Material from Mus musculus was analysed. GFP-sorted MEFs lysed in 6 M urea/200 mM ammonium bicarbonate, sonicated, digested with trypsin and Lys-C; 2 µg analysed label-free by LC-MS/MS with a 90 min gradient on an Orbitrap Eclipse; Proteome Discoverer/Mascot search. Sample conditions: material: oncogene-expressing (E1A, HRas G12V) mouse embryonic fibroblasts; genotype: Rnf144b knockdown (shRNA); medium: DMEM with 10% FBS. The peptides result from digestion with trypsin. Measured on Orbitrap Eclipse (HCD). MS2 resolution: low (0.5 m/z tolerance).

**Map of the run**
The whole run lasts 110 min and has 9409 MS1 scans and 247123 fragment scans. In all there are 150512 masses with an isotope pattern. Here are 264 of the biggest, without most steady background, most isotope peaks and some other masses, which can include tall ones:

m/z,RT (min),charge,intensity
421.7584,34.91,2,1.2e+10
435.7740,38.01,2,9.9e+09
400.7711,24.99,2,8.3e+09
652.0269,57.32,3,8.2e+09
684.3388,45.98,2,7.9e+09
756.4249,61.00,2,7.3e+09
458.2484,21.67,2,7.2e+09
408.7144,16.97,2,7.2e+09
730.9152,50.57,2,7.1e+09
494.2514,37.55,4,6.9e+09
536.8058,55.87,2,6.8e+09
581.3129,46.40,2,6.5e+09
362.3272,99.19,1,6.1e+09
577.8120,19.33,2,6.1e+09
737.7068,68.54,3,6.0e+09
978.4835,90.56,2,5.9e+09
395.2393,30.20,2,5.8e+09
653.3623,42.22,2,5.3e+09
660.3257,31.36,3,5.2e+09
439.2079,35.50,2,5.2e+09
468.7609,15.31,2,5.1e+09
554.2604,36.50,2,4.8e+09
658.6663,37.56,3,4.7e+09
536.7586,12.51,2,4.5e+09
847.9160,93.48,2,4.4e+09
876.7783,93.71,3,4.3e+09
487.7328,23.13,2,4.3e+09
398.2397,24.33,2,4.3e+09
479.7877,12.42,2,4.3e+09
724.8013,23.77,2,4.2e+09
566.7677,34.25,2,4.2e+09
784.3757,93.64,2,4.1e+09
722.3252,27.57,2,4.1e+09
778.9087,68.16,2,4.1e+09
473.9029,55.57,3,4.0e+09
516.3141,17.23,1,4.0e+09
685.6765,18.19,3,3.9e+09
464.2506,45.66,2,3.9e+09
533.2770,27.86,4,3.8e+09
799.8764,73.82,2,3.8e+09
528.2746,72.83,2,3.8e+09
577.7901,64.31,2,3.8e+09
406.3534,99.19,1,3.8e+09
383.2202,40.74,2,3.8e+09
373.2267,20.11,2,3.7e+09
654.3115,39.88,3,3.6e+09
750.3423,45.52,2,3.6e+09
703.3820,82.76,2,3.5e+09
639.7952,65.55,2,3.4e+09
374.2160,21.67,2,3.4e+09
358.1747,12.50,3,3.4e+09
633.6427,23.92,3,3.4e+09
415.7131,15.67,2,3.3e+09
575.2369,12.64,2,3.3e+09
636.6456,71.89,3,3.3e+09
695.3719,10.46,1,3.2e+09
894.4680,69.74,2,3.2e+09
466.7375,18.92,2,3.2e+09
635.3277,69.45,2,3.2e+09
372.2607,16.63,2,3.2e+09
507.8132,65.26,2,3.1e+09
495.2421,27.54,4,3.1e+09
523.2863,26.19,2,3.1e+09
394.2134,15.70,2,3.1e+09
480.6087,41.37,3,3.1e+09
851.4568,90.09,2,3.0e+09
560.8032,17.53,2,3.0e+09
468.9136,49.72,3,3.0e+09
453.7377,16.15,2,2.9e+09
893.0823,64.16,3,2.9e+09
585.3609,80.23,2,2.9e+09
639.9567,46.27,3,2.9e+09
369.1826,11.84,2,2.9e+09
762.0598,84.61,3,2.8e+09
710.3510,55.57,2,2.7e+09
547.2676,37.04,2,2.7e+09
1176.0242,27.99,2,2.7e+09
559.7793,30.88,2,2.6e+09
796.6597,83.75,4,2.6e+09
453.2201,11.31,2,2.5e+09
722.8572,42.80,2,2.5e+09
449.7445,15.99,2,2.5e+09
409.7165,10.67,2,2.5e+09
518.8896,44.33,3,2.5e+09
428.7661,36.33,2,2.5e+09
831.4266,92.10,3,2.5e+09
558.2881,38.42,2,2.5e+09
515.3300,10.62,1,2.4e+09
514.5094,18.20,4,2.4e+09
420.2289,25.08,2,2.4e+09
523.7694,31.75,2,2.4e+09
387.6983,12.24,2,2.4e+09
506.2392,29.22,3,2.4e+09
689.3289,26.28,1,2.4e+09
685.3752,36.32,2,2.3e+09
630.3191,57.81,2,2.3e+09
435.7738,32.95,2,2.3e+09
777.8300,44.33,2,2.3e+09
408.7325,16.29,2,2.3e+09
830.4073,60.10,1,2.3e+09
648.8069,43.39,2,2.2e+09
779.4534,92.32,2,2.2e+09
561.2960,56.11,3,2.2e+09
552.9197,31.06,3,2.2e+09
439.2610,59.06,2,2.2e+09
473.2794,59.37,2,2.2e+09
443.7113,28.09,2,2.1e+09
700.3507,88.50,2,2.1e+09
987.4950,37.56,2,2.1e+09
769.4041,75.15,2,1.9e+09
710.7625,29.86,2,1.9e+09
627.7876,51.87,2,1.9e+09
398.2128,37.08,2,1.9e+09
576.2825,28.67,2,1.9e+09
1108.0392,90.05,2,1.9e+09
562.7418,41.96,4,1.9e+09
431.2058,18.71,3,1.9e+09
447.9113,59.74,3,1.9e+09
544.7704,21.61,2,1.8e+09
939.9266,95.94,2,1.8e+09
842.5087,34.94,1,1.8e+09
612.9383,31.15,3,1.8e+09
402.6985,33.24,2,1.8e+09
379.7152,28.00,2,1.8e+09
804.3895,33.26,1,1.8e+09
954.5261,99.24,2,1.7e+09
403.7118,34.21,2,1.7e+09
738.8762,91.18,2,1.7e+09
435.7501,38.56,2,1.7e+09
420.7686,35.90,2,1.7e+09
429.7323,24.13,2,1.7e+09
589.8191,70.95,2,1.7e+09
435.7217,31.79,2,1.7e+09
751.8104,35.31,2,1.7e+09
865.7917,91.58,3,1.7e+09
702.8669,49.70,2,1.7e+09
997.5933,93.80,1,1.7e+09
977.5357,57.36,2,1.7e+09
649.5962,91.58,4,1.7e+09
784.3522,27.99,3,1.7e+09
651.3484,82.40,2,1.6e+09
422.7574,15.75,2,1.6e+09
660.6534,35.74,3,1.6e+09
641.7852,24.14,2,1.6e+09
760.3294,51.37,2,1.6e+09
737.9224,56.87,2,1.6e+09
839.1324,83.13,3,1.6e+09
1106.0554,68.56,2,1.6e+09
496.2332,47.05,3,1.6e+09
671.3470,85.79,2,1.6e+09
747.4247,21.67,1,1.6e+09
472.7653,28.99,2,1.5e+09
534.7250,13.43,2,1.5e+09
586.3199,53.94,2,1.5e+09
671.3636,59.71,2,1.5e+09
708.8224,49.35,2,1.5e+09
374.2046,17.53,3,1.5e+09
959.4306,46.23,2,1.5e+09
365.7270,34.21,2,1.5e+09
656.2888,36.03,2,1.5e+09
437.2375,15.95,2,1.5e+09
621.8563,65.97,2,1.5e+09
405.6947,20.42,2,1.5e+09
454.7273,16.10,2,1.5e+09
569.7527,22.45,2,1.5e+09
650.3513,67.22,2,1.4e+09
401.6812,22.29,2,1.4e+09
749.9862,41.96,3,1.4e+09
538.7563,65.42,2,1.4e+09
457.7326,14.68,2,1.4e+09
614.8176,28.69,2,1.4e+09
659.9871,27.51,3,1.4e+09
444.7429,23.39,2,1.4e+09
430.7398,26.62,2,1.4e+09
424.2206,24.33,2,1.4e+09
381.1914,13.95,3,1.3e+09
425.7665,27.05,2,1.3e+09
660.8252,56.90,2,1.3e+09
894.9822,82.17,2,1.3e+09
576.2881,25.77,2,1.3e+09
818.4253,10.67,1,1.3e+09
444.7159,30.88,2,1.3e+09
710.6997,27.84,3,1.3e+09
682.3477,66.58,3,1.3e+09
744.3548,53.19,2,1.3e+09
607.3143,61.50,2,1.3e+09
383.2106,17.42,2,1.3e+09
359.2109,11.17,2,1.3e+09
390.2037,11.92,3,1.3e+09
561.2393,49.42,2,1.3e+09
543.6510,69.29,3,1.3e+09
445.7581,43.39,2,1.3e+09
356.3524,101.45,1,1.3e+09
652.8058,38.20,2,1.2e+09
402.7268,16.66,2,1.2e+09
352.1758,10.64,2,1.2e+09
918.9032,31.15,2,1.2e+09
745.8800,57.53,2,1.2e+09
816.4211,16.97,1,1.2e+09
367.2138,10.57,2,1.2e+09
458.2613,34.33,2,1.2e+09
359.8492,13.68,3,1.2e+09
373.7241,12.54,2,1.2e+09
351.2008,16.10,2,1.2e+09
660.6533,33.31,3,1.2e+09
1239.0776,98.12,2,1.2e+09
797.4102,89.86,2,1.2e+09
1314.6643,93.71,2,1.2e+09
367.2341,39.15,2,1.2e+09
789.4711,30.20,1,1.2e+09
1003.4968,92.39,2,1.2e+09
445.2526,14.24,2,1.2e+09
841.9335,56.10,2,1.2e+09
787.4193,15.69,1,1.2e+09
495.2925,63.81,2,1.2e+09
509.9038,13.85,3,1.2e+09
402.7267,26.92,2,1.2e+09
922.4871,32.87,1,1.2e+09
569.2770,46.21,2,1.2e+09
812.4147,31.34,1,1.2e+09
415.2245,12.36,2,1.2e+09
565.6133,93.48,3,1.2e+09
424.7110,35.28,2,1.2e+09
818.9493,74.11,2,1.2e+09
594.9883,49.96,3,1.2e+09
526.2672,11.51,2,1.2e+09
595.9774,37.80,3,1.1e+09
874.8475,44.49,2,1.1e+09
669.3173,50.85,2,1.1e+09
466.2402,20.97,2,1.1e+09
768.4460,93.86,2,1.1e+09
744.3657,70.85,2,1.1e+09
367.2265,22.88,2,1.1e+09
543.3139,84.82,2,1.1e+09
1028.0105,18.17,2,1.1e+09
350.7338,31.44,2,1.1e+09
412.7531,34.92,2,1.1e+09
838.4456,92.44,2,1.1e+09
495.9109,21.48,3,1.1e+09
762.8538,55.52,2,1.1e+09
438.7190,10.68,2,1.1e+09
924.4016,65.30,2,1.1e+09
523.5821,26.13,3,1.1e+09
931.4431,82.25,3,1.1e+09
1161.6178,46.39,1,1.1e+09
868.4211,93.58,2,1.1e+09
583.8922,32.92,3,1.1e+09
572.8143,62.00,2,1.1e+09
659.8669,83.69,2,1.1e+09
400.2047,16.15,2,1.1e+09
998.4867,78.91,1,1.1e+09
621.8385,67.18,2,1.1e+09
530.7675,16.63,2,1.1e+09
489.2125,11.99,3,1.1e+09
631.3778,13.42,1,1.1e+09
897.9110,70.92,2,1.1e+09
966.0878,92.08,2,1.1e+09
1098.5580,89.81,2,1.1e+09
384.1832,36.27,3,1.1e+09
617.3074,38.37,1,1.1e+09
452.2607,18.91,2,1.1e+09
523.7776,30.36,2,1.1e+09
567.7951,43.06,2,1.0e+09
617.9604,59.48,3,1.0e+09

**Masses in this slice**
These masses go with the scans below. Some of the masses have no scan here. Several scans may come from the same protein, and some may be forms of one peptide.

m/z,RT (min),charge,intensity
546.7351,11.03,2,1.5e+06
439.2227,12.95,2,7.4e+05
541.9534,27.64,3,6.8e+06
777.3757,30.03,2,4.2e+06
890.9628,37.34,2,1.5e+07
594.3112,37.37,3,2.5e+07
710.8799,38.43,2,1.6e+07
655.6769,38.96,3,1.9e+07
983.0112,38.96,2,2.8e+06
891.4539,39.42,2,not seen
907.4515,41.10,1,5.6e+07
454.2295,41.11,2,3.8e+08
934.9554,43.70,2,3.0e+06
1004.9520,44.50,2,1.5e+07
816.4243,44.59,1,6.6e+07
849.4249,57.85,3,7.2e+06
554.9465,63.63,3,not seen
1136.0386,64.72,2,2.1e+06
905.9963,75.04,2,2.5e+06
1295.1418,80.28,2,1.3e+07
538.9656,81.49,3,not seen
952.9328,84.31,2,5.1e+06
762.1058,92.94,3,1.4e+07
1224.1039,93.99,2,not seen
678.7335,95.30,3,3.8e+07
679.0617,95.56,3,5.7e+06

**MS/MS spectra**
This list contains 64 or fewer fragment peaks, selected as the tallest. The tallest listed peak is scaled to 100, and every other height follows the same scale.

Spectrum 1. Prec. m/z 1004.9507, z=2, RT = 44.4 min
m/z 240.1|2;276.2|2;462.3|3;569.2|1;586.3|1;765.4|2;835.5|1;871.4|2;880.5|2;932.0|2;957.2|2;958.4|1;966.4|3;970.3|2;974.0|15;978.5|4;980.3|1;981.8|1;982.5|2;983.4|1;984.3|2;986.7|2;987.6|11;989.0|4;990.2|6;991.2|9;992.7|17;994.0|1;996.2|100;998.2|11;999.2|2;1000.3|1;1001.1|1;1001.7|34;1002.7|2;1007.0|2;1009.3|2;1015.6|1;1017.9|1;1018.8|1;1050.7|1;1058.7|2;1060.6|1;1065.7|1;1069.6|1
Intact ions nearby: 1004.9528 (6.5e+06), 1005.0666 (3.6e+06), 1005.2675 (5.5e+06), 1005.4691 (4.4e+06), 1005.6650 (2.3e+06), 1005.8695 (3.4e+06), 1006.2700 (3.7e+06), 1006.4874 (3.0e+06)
Candidates, best first: none found

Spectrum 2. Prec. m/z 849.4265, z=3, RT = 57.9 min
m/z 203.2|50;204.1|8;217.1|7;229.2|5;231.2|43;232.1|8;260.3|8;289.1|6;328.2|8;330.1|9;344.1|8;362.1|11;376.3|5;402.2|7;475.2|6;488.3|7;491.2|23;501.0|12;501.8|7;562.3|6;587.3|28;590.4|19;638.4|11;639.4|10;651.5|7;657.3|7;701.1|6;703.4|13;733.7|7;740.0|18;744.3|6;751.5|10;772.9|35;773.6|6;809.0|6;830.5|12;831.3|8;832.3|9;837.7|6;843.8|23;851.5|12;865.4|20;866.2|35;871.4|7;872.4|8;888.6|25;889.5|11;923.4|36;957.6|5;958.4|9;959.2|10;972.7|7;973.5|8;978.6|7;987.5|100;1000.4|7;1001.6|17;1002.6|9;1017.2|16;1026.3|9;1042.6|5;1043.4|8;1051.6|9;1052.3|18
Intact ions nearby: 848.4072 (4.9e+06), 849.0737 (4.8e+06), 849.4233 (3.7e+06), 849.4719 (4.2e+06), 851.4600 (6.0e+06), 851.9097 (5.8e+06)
Candidates, best first:
1. MVVNEGADGGQ(deam)SVYHIHLHVLGGR (50%)
2. MVVN(deam)EGADGGQSVYHIHLHVLGGR (25%)
3. MVVNEGADGGQSVYHIHLHVLGGR via the M+1 peak (20%)
Peak identities, taking the likeliest candidate:
y19^2 987.5
a2 203.2
b2 231.2
y17^2 923.4
y16^2 866.2
y22^3 or b22^3 772.9
y8 888.6
p-H2O^3 843.8
y21^3 740.0
y20^2 1052.3
y9 1001.6
y8+i 889.5
y6 638.4
y7 751.5
y18^2 959.2
y9+i 1002.6
b3 330.1
y11^2 651.5
y19-H2O^2 978.6
y4 402.2
y12^2 701.1
y14^2 809.0
y15^2 837.7
y13^2 744.3
y3 289.1
y7^2 376.3

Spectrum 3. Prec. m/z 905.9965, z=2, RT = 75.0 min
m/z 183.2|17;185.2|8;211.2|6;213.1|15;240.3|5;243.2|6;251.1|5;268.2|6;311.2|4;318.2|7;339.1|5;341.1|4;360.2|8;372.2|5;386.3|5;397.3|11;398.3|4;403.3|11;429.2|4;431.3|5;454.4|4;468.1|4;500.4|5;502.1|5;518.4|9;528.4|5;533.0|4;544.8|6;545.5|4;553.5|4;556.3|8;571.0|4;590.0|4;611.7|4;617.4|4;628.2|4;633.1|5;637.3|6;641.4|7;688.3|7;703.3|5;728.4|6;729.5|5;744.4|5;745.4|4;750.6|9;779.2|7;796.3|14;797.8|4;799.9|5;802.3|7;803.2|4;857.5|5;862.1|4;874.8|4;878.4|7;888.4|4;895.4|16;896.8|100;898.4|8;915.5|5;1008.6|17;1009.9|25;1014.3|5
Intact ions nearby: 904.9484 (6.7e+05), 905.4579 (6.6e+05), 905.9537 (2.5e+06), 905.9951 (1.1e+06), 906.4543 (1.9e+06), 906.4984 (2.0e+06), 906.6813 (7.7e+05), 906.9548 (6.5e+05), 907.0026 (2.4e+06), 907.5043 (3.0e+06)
Candidates, best first:
1. VLFANQEIPASPFHIK (99%)
Peak identities:
y9 1009.9
b2 213.1
a4 403.3
y3 397.3
a2 185.2
b3 360.2
b8-NH3 898.4
b7 802.3
y5 641.4
y6 728.4
y2-NH3 243.2
b4 431.3
b5-NH3 528.4
b8 915.5
b7+i 803.2

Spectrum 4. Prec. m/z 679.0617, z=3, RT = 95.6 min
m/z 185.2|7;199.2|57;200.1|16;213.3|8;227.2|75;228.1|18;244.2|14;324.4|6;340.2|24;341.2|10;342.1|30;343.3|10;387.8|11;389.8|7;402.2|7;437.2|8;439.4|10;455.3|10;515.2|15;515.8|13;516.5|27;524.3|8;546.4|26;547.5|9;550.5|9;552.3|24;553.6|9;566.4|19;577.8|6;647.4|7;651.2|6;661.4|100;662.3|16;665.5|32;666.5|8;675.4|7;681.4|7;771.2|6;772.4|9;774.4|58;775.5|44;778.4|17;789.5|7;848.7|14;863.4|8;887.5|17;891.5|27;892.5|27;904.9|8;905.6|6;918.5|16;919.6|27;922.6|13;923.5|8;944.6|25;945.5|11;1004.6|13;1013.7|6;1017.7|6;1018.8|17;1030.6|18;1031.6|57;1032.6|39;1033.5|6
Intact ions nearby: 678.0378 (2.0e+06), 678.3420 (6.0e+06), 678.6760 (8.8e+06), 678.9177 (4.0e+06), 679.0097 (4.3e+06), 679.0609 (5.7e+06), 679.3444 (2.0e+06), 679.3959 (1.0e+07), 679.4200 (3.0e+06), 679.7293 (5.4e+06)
Candidates, best first:
1. LLLPEDPLISGLLN(deam)SQALK (80%)
2. LLLPEDPLISGLLNSQ(deam)ALK (15%)
Peak identities, taking the likeliest candidate:
y6 661.4
b2 227.2
y7 774.4
y10 1031.6
a2 199.2
y10+i 1032.6
b8 891.5
y10^2 516.5
y5 or b10^2 546.4
y9 944.6
b3 340.2
b5 566.4
b7 778.4
y8 887.5
y6+i 662.3
y16^2 848.7
b9 1004.6
y9+i 945.5
y7^2 387.8
y17^2 904.9
b4 437.2
b6 681.4
y10-H2O 1013.7

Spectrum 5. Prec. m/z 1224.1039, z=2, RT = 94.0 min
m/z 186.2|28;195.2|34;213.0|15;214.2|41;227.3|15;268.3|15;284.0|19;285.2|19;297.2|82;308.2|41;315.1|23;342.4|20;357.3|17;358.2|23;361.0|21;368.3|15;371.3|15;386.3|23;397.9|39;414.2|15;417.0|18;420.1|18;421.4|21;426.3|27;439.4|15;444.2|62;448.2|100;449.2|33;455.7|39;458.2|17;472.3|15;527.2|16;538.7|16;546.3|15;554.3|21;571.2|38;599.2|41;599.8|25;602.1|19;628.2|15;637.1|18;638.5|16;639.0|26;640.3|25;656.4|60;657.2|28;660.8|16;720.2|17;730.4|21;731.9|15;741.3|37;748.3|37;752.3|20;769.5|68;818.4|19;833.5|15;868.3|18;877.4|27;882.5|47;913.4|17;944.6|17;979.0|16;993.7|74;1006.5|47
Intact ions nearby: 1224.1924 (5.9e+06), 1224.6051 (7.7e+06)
Candidates, best first:
1. NVTFHGILLDALFEEANDSWR (99%)
Peak identities:
y3 448.2
b3-H2O 297.2
y17^2 993.7
b7 769.5
b4-H2O 444.2
b6 656.4
b8 882.5
y8 1006.5
b2 214.2
b5 599.2
y6 748.3
y3+i 449.2
a2 186.2
b6+i 657.2
y7 877.4
b3 315.1
b7-NH3 752.3
y4-NH3 546.3

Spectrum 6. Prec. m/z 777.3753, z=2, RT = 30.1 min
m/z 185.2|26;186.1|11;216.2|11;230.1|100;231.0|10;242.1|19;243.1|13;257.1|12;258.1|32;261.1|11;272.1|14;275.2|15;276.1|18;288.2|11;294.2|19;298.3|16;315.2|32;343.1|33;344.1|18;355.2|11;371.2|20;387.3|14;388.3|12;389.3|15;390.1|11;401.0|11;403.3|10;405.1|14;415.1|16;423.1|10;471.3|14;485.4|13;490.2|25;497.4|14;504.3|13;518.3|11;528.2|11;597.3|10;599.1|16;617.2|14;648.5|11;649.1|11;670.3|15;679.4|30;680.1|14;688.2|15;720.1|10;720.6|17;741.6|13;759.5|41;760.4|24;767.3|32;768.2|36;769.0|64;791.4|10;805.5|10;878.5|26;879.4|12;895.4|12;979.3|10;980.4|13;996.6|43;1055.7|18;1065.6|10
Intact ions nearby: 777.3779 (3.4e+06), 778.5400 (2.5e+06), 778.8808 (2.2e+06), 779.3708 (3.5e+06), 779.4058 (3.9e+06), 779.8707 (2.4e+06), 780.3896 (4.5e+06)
Candidates, best first:
1. SAALQSTQSQEEFK (99%)
Peak identities:
b3 230.1
y8 996.6
p-H2O^2 768.2
b4 343.1
a4 315.2
y6 767.3
y2 294.2
y2-H2O 276.1
b5 471.3
y7 895.4
y3 423.1

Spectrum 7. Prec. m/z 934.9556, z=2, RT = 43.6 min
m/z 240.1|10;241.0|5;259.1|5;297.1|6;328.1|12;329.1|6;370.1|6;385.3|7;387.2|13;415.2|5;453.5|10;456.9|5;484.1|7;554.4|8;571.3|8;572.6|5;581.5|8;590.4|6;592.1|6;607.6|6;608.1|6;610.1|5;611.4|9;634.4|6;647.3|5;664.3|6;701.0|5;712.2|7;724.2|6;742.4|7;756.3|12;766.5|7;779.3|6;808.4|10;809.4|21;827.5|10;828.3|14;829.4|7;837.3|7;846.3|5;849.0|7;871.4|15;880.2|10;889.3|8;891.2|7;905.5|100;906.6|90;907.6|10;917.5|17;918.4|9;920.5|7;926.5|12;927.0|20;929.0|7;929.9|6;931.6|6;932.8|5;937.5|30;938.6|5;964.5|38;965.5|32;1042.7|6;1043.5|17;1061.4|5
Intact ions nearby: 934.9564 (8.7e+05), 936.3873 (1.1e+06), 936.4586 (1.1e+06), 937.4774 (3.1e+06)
Candidates, best first:
1. (pyro)-QSMGPSGQAHPPPQTLPR (90%)
Peak identities:
y8 905.5
b10 964.5
b9-H2O 809.4
b11-H2O 1043.5
b4 387.2
b8 756.3
b9 827.5
y7 808.4
b7-NH3 611.4
b6-NH3 554.4
b6 571.3
y3 385.3
y9 1042.7
b4-NH3 370.1
b7-H2O 610.1
b11 1061.4

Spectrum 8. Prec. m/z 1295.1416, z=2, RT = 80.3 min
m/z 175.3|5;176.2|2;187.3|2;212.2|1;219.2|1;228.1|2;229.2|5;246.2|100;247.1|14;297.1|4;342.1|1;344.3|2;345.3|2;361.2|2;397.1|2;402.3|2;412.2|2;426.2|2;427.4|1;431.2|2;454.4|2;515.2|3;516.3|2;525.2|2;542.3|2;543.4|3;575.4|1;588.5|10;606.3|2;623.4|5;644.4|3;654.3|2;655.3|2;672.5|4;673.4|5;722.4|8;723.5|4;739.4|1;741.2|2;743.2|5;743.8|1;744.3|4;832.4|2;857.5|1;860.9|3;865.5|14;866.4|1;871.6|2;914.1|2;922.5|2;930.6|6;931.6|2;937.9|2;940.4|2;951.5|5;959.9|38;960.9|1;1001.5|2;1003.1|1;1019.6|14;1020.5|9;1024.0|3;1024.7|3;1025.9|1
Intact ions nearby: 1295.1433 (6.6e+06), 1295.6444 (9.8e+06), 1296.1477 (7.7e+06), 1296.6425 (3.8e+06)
Candidates, best first:
1. AFGPGLEPTGC(cam)IVDRPAEFTIDAR (99%)
Peak identities:
y2 246.2
y17^2 959.9
y9 1019.6
y9+i 1020.5
y6 722.4
y1 175.3
y2-NH3 229.2
y6+i 723.5
b7 672.5
a7 644.4
b6 543.4
y3-NH3 344.3
y9-H2O 1001.5
a5 402.3

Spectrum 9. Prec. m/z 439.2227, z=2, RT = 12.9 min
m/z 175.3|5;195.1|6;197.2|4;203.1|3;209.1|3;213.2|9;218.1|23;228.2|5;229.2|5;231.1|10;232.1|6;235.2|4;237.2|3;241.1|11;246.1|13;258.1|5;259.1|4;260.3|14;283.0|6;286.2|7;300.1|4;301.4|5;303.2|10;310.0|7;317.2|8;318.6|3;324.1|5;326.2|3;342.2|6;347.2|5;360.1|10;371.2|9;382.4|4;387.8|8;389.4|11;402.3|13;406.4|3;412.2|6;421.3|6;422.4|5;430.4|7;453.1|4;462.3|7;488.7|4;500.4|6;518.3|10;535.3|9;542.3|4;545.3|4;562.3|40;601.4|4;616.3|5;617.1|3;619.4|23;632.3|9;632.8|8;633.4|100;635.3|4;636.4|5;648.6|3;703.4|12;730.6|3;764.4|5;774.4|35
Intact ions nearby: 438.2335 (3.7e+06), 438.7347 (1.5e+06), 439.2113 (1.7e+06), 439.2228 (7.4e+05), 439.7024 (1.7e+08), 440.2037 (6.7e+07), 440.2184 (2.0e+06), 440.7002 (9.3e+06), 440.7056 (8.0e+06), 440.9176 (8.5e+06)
Candidates, best first:
1. SSAGLDTAR (90%)
Peak identities:
a3 218.1
b3 or y2 246.1
y7 or b8 703.4
b4 303.2
b7 or y6 632.3
y4 462.3
y3 347.2

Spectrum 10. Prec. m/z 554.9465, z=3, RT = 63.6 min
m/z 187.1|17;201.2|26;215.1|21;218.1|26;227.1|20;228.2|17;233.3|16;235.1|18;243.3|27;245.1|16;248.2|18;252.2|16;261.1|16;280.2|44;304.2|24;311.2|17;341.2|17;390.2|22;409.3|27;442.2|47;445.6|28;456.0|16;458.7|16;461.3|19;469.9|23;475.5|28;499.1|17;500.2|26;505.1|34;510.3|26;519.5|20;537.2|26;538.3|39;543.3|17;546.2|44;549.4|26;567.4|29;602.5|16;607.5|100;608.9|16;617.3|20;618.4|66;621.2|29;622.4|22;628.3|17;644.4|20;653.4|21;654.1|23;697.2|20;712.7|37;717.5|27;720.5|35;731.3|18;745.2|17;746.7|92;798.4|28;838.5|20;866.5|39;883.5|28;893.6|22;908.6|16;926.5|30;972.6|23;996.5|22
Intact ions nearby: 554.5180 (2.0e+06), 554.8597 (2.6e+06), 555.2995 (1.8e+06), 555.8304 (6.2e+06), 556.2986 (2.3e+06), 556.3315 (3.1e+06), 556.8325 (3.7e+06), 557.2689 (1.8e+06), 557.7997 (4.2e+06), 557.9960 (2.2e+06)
Candidates, best first:
1. GNWATHIYIPYEAK (99%)
Peak identities:
y5 607.5
y12^2 746.7
y7^2 442.2
y6 720.5
y9^2 567.4
y7 883.5
y2 218.1
y2-NH3 201.2
y4 510.3
y8 996.5
y11^2 653.4
b3-NH3 341.2
y8^2 499.1

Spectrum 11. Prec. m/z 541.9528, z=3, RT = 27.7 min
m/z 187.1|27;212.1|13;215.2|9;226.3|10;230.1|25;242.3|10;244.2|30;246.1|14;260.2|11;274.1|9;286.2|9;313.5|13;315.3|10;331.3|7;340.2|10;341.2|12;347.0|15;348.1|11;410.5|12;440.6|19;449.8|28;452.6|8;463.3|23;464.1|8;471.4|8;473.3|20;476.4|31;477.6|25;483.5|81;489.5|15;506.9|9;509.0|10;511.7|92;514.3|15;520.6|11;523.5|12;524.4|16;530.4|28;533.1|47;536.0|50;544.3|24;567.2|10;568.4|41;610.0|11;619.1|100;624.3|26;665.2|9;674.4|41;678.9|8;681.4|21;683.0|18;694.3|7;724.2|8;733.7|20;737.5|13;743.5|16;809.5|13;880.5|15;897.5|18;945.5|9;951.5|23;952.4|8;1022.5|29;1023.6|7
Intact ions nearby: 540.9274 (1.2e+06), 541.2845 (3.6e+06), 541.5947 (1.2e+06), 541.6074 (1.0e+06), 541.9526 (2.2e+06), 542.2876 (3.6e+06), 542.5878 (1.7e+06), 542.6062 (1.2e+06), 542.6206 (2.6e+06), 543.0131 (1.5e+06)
Candidates, best first:
1. SATQTIAAAQHAASAPK (99%)
Peak identities:
y13^2 619.1
y11^2 511.7
p-H2O^3 536.0
y12^2 568.4
y10^2 476.4
y2 244.2
y11 1022.5
y6 544.3
b10-H2O^2 463.3
y10 951.5
y7 681.4
y15^2 733.7
y5 473.3
y14^2 683.0
y9 880.5
y8 809.5
b3 260.2
y3 315.3
y10+i 952.4
y11+i 1023.6

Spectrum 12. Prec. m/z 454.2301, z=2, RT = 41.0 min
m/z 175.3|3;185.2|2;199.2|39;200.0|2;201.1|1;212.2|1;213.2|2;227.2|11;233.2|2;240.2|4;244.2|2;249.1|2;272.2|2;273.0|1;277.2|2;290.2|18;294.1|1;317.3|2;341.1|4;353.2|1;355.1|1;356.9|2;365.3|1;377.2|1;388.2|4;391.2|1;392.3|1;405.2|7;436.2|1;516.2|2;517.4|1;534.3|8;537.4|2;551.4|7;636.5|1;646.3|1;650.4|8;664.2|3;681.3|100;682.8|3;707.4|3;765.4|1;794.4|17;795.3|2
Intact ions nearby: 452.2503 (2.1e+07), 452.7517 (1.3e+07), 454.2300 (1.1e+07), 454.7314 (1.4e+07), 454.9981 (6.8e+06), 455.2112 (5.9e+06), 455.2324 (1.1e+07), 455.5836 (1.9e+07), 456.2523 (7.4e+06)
Candidates, best first:
1. IIFEDDR (95%)
Peak identities:
y5 681.3
a2 199.2
y2 290.2
y6 794.4
b2 227.2
y4 534.3
y3 405.2
y3-NH3 388.2
y5^2 341.1
y1 175.3
y5-NH3 664.2
y6+i 795.3

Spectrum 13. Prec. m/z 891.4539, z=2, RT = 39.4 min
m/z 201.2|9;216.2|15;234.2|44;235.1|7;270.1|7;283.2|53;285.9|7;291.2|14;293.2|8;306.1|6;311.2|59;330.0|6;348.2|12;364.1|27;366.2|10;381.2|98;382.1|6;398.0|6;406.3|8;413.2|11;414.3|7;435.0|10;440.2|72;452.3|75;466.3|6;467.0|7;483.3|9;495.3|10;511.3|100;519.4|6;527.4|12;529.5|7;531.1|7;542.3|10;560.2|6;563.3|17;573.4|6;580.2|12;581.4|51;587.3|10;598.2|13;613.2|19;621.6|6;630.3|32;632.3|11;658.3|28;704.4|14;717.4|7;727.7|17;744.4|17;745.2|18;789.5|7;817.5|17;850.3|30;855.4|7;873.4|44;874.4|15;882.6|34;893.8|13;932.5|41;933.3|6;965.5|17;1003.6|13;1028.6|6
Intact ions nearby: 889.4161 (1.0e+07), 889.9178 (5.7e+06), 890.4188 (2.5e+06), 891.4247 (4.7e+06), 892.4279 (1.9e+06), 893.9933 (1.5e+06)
Candidates, best first:
1. RVYATILN(deam)AGTNTDGSK (99%)
Peak identities:
b11^2 581.4
y2 234.2
b8 932.5
p-H2O^2 882.6
y9 850.3
b7 817.5
a5 563.3
y10 965.5
y2-H2O 216.2
b6 704.4
y3 291.2
b9 1003.6
y10^2 483.3
y4 406.3
a7 789.5
b5-H2O 573.4
b8+i 933.3

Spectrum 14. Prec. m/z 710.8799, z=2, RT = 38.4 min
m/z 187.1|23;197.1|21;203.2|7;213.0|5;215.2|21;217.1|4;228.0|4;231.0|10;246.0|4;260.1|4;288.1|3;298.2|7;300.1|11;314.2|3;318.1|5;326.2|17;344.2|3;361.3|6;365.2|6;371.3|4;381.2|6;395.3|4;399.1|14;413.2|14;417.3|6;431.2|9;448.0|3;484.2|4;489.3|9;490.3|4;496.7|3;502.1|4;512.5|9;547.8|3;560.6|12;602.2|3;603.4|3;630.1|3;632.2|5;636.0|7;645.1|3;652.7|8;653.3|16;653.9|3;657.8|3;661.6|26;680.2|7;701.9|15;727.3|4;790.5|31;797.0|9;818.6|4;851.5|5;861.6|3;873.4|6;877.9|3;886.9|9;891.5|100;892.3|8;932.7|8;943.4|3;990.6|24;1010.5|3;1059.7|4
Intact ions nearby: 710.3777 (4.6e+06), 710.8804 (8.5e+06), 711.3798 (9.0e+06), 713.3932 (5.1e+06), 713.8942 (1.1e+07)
Candidates, best first:
1. ITESVTETAQTIK (99%)
Peak identities:
y8 891.5
y7 790.5
y6 661.6
y9 990.6
a2 187.1
b2 215.2
b2-H2O 197.1
b3-H2O 326.2
p-H2O^2 701.9
b4-H2O 413.2
y5 560.6
b4 431.2
y4 489.3
b9 932.7
y3 361.3
y10-H2O 1059.7
y4+i 490.3
y2 260.1
b8 861.6

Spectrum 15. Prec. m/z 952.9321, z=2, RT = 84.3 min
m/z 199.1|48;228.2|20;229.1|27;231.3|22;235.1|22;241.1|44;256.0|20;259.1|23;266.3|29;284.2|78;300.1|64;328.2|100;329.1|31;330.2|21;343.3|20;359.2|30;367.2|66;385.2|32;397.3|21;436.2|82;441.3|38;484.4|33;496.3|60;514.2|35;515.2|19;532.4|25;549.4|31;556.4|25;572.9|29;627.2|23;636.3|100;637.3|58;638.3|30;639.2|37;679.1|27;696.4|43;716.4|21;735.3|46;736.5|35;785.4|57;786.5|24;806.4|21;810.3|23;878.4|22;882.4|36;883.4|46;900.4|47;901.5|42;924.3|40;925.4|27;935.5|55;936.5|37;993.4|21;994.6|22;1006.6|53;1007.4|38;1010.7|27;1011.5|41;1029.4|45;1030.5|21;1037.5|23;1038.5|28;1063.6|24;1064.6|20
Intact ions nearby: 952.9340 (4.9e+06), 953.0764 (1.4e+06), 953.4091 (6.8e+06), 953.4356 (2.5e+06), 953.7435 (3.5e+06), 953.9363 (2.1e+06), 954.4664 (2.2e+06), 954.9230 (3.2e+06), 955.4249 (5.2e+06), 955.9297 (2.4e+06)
Candidates, best first:
1. EEGSELYSQFVSLC(cam)EK (99%)
Peak identities:
y5 636.3
y3 436.2
y6 735.3
b2-H2O 241.1
y7 882.4
b5-H2O 514.2
b4-H2O 385.2
y4 or y9^2 549.4
y8 1010.7
b5 or y4-NH3 532.4
b2 259.1
b6-H2O 627.2
y8-NH3 993.4

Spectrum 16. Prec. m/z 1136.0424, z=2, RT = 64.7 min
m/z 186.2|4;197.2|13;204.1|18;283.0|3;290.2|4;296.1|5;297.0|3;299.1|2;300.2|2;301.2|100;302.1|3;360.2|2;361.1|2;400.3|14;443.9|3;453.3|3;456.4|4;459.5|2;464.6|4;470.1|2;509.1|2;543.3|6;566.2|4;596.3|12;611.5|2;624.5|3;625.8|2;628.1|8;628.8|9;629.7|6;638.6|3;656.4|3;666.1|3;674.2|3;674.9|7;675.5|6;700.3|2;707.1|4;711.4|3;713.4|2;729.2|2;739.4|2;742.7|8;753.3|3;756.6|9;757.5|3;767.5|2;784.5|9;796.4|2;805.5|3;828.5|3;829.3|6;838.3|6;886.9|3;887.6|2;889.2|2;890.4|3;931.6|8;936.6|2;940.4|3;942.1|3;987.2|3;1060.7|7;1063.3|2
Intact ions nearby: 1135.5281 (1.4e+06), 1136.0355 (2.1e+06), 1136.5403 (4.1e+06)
Candidates, best first:
1. VREAGDGVFEC(cam)EYYPVVPGK (99%)
Peak identities:
y3 301.2
y2 204.1
y4 400.3
y6 596.3
a8 756.6
b8 784.5
b9 931.6
b10 1060.7
y2-H2O 186.2
b4 456.4
b8-NH3 767.5

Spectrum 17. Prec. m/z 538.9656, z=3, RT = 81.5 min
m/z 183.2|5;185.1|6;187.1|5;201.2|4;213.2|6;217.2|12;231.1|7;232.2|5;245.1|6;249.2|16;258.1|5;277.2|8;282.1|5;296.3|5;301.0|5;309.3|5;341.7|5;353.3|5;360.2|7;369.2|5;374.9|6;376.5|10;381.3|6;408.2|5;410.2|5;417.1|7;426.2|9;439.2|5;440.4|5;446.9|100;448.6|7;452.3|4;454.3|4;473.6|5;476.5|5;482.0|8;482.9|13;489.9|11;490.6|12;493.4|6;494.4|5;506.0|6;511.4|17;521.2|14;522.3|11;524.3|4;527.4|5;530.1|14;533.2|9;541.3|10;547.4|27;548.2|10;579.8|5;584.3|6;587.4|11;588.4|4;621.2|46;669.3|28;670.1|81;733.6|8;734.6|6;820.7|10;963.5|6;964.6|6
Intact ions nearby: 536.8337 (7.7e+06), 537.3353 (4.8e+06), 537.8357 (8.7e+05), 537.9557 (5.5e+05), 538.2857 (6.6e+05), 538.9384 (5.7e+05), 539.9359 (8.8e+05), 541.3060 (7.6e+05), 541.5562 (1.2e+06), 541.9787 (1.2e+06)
Candidates, best first:
1. EFPFDVQPIPLRR via the M+1 peak (99%)
Peak identities:
y11^3 446.9
y10^2 621.2
y11^2 669.3
y9^2 547.4
a2 249.2
b4 521.2
y8^2 489.9
y6^2 376.5
y4 541.3
y3-H2O 426.2
b2 277.2
y7^2 440.4
y4-NH3 524.3

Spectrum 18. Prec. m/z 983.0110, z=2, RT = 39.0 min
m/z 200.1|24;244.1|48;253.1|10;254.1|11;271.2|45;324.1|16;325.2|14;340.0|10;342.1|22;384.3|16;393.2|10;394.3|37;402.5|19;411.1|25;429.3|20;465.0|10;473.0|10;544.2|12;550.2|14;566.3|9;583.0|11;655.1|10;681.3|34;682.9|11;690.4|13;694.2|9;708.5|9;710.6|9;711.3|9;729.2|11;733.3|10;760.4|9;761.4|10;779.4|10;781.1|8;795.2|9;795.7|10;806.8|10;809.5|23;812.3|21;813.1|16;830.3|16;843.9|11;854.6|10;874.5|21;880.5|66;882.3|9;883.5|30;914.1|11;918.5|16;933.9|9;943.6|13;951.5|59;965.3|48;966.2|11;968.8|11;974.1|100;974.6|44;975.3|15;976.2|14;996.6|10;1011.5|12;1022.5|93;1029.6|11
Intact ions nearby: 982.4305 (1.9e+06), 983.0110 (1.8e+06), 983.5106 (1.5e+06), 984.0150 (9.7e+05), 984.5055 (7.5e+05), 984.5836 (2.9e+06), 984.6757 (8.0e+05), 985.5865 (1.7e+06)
Against scan 11, the neutral mass is about 341.17 Da heavier. Shared peaks include that scan's y2, y6, y7, y8, y9, y10, y11 and y14^2.
Candidates, best first:
1. QAAASATQTIAAAQHAASAPK (99%)
Peak identities:
p-H2O^2 974.1
y11 1022.5
y9 880.5
y10 951.5
y2 244.1
b3 271.2
y7 681.3
y19^2 883.5
b5-H2O 411.1
b2 200.1
y8 809.5
b4 342.1
b5 429.3
b9 830.3
b4-H2O 324.1
b10 943.6
y6 544.2
b3-NH3 254.1
b8 729.2
y14^2 682.9
b11-H2O 996.6
b3-H2O 253.1
b8-H2O 711.3

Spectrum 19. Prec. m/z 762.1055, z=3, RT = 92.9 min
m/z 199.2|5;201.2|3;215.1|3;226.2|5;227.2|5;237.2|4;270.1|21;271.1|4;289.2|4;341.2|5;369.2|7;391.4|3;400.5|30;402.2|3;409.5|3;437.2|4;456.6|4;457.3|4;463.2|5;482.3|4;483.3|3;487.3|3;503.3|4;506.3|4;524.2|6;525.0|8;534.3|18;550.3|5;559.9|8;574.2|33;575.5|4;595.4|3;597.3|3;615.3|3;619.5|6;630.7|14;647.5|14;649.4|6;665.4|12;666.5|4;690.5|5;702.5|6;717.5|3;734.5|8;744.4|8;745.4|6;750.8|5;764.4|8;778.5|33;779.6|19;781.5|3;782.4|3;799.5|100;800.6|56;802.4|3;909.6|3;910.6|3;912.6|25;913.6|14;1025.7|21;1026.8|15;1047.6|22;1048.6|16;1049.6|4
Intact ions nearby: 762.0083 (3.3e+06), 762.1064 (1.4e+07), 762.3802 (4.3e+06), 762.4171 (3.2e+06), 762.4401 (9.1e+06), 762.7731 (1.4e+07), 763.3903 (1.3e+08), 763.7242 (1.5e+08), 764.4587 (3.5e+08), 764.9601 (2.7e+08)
Candidates, best first:
1. HVSILDLPGDVLIIPQATLGGR (99%)
Peak identities:
y8 799.5
y8+i 800.6
b7 778.5
b11^2 or y6 574.2
y8^2 400.5
y9 912.6
b10 1047.6
y10 1025.7
b7+i 779.6
b10+i 1048.6
y10+i 1026.8
y9+i 913.6
b12^2 630.7
b6 665.4
b14-H2O^2 734.5
y12^2 619.5
y7 702.5
b5 550.3
y5 503.3
b6+i 666.5
b2 237.2
y3 289.2
b4 437.2
y8-NH3 782.4
y8-H2O 781.5
y2-NH3 215.1

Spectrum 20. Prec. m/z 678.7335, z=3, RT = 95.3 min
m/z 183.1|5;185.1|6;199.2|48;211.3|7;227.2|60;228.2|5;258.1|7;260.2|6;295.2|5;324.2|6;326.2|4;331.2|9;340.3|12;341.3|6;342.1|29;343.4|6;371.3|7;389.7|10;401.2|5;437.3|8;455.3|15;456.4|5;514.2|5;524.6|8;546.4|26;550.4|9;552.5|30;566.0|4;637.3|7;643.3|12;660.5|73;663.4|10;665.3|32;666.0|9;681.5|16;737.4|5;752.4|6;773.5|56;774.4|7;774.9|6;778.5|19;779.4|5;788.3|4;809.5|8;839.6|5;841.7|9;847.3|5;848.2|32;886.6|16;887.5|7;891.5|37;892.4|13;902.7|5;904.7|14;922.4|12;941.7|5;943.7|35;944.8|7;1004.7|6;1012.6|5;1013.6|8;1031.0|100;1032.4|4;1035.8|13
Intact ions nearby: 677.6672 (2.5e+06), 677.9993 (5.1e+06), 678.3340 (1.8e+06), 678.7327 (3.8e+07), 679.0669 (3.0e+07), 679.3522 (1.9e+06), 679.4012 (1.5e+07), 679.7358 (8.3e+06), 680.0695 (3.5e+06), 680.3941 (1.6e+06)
Candidates, best first:
1. LLLPEDPLISGLLNSQALK (99%)
Peak identities:
y6 660.5
b2 227.2
y7 773.5
a2 199.2
b8 891.5
y9 943.7
y16^2 848.2
y5 546.4
b7 778.5
b6 681.5
y8 886.6
y17^2 904.7
b8+i 892.4
b3 340.3
y6-NH3 643.3
b6-H2O 663.4
b7^2 389.7
y3 331.2
y10-NH3 1013.6
b4 437.3
y7+i 774.4
y8+i 887.5
y2 260.2
b9 1004.7
y10-H2O 1012.6
b11-H2O^2 566.0

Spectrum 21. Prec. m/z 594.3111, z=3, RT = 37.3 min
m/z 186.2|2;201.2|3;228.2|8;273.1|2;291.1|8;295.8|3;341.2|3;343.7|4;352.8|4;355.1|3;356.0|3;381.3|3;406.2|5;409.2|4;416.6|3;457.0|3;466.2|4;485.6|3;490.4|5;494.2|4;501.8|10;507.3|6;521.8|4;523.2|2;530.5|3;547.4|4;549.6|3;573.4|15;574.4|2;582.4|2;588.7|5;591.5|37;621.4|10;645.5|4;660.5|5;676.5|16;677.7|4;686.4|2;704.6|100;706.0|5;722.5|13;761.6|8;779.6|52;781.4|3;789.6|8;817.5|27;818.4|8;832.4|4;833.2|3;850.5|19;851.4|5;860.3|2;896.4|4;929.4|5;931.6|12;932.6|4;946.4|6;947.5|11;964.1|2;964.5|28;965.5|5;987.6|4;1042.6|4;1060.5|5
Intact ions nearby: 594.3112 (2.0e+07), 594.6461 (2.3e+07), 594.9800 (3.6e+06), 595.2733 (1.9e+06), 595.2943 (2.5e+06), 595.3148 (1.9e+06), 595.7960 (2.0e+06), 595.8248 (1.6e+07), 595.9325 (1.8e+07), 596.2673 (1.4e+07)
Against scan 13, the neutral mass is about 0.98 Da lighter. Recurring here: scan 13's b6, b7, y3, y4 and y9.
Candidates, best first:
1. RVYATILNAGTNTDGSK (99%)
Peak identities:
b6 704.6
y8 779.6
b5 591.5
y10 964.5
b7 817.5
y9 850.5
a6 676.5
b5-H2O 573.4
y7 722.5
b8 931.6
y10-NH3 947.5
y6 621.4
b9^2 501.8
b7+i 818.4
a2 228.2
y3 291.1
y5 507.3
y9+i 851.4
y10+i 965.5
y4 406.2
b8+i 932.6

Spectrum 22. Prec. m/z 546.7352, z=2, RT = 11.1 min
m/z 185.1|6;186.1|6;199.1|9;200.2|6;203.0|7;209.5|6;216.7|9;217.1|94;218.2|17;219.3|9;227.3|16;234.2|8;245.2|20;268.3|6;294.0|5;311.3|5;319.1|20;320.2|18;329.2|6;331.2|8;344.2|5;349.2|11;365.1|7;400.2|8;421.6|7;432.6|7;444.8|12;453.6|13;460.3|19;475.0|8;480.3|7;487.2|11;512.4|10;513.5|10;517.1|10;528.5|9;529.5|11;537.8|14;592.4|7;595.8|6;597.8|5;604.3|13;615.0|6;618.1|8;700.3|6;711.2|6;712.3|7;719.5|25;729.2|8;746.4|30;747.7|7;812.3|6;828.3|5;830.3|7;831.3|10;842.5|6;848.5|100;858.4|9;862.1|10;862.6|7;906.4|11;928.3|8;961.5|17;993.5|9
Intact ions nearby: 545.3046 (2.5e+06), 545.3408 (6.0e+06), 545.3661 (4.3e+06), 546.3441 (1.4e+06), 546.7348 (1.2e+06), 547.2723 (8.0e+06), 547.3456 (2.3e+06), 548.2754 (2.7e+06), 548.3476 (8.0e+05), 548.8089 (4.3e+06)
Candidates, best first:
1. DAC(cam)GATGPTDK (99%)
Peak identities:
y8 746.4
y2-NH3 245.2
a3 319.1
y4 460.3
p-H2O^2 537.8
y9^2 453.6
y9 906.4
y5 517.1
b9 831.3
b10-H2O 928.3
b8-H2O 712.3
b3-H2O 329.2

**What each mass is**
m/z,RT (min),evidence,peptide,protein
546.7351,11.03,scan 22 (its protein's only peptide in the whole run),DAC(cam)GATGPTDK,Pick1 (rests on one peptide)
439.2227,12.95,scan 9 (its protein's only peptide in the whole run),SSAGLDTAR,Wars2 (rests on one peptide)
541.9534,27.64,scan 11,SATQTIAAAQHAASAPK,Tln1
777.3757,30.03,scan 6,SAALQSTQSQEEFK,Aida
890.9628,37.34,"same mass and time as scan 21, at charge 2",RVYATILNAGTNTDGSK,Fasn
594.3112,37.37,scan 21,RVYATILNAGTNTDGSK,Fasn
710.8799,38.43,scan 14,ITESVTETAQTIK,Syap1
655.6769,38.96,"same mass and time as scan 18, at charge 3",QAAASATQTIAAAQHAASAPK,Tln1
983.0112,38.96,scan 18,QAAASATQTIAAAQHAASAPK,Tln1
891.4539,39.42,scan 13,RVYATILN(deam)AGTNTDGSK,Fasn
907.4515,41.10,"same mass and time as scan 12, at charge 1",IIFEDDR,Hint1
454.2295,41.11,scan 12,IIFEDDR,Hint1
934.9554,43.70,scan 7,(pyro)-QSMGPSGQAHPPPQTLPR,Rbm12
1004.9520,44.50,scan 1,unknown,-
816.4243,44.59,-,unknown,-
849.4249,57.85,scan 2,MVVNEGADGGQ(deam)SVYHIHLHVLGGR (modification uncertain),Hint1
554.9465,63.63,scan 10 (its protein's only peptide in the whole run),GNWATHIYIPYEAK,Usb1 (rests on one peptide)
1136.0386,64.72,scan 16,VREAGDGVFEC(cam)EYYPVVPGK,Flnc
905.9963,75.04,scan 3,VLFANQEIPASPFHIK,Flnc
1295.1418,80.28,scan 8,AFGPGLEPTGC(cam)IVDRPAEFTIDAR,Flnc
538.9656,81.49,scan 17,EFPFDVQPIPLRR via the M+1 peak,Aida
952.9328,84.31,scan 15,EEGSELYSQFVSLC(cam)EK,Dtd2
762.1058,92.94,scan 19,HVSILDLPGDVLIIPQATLGGR,Dtd2
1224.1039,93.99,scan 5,NVTFHGILLDALFEEANDSWR,Fasn
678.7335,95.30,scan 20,LLLPEDPLISGLLNSQALK,Fasn
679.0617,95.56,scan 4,LLLPEDPLISGLLN(deam)SQALK (site uncertain),Fasn

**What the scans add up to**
- Scans 2 and 12: 2 peptides of Adenosine 5'-monophosphoramidase HINT1 (Hint1, P70349). These scans cover residues 31-37 and 96-119 of its 126 residues.
- Scans 3, 8 and 16: 3 peptides of Filamin-C (Flnc, Q8VHX6). These scans cover residues 526-545, 673-696 and 846-861 of its 2726 residues.
- Scans 4, 5, 13, 20 and 21: 3 peptides of Fatty acid synthase (Fasn, P19096). These scans cover residues 241-257, 1202-1220 and 1781-1801 of its 2504 residues.
- Scans 6 and 17: 2 peptides of Axin interactor, dorsalization-associated protein (Aida, Q8C4Q6). These scans cover residues 74-87 and 107-119 of its 305 residues.
- Scans 11 and 18: 2 peptides of Talin-1 (Tln1, P26039). These scans cover residues 923-943 of its 2541 residues.
- Scans 15 and 19: 2 peptides of D-aminoacyl-tRNA deacylase 2 (Dtd2, Q8BHA3). These scans cover residues 77-98 and 113-128 of its 168 residues.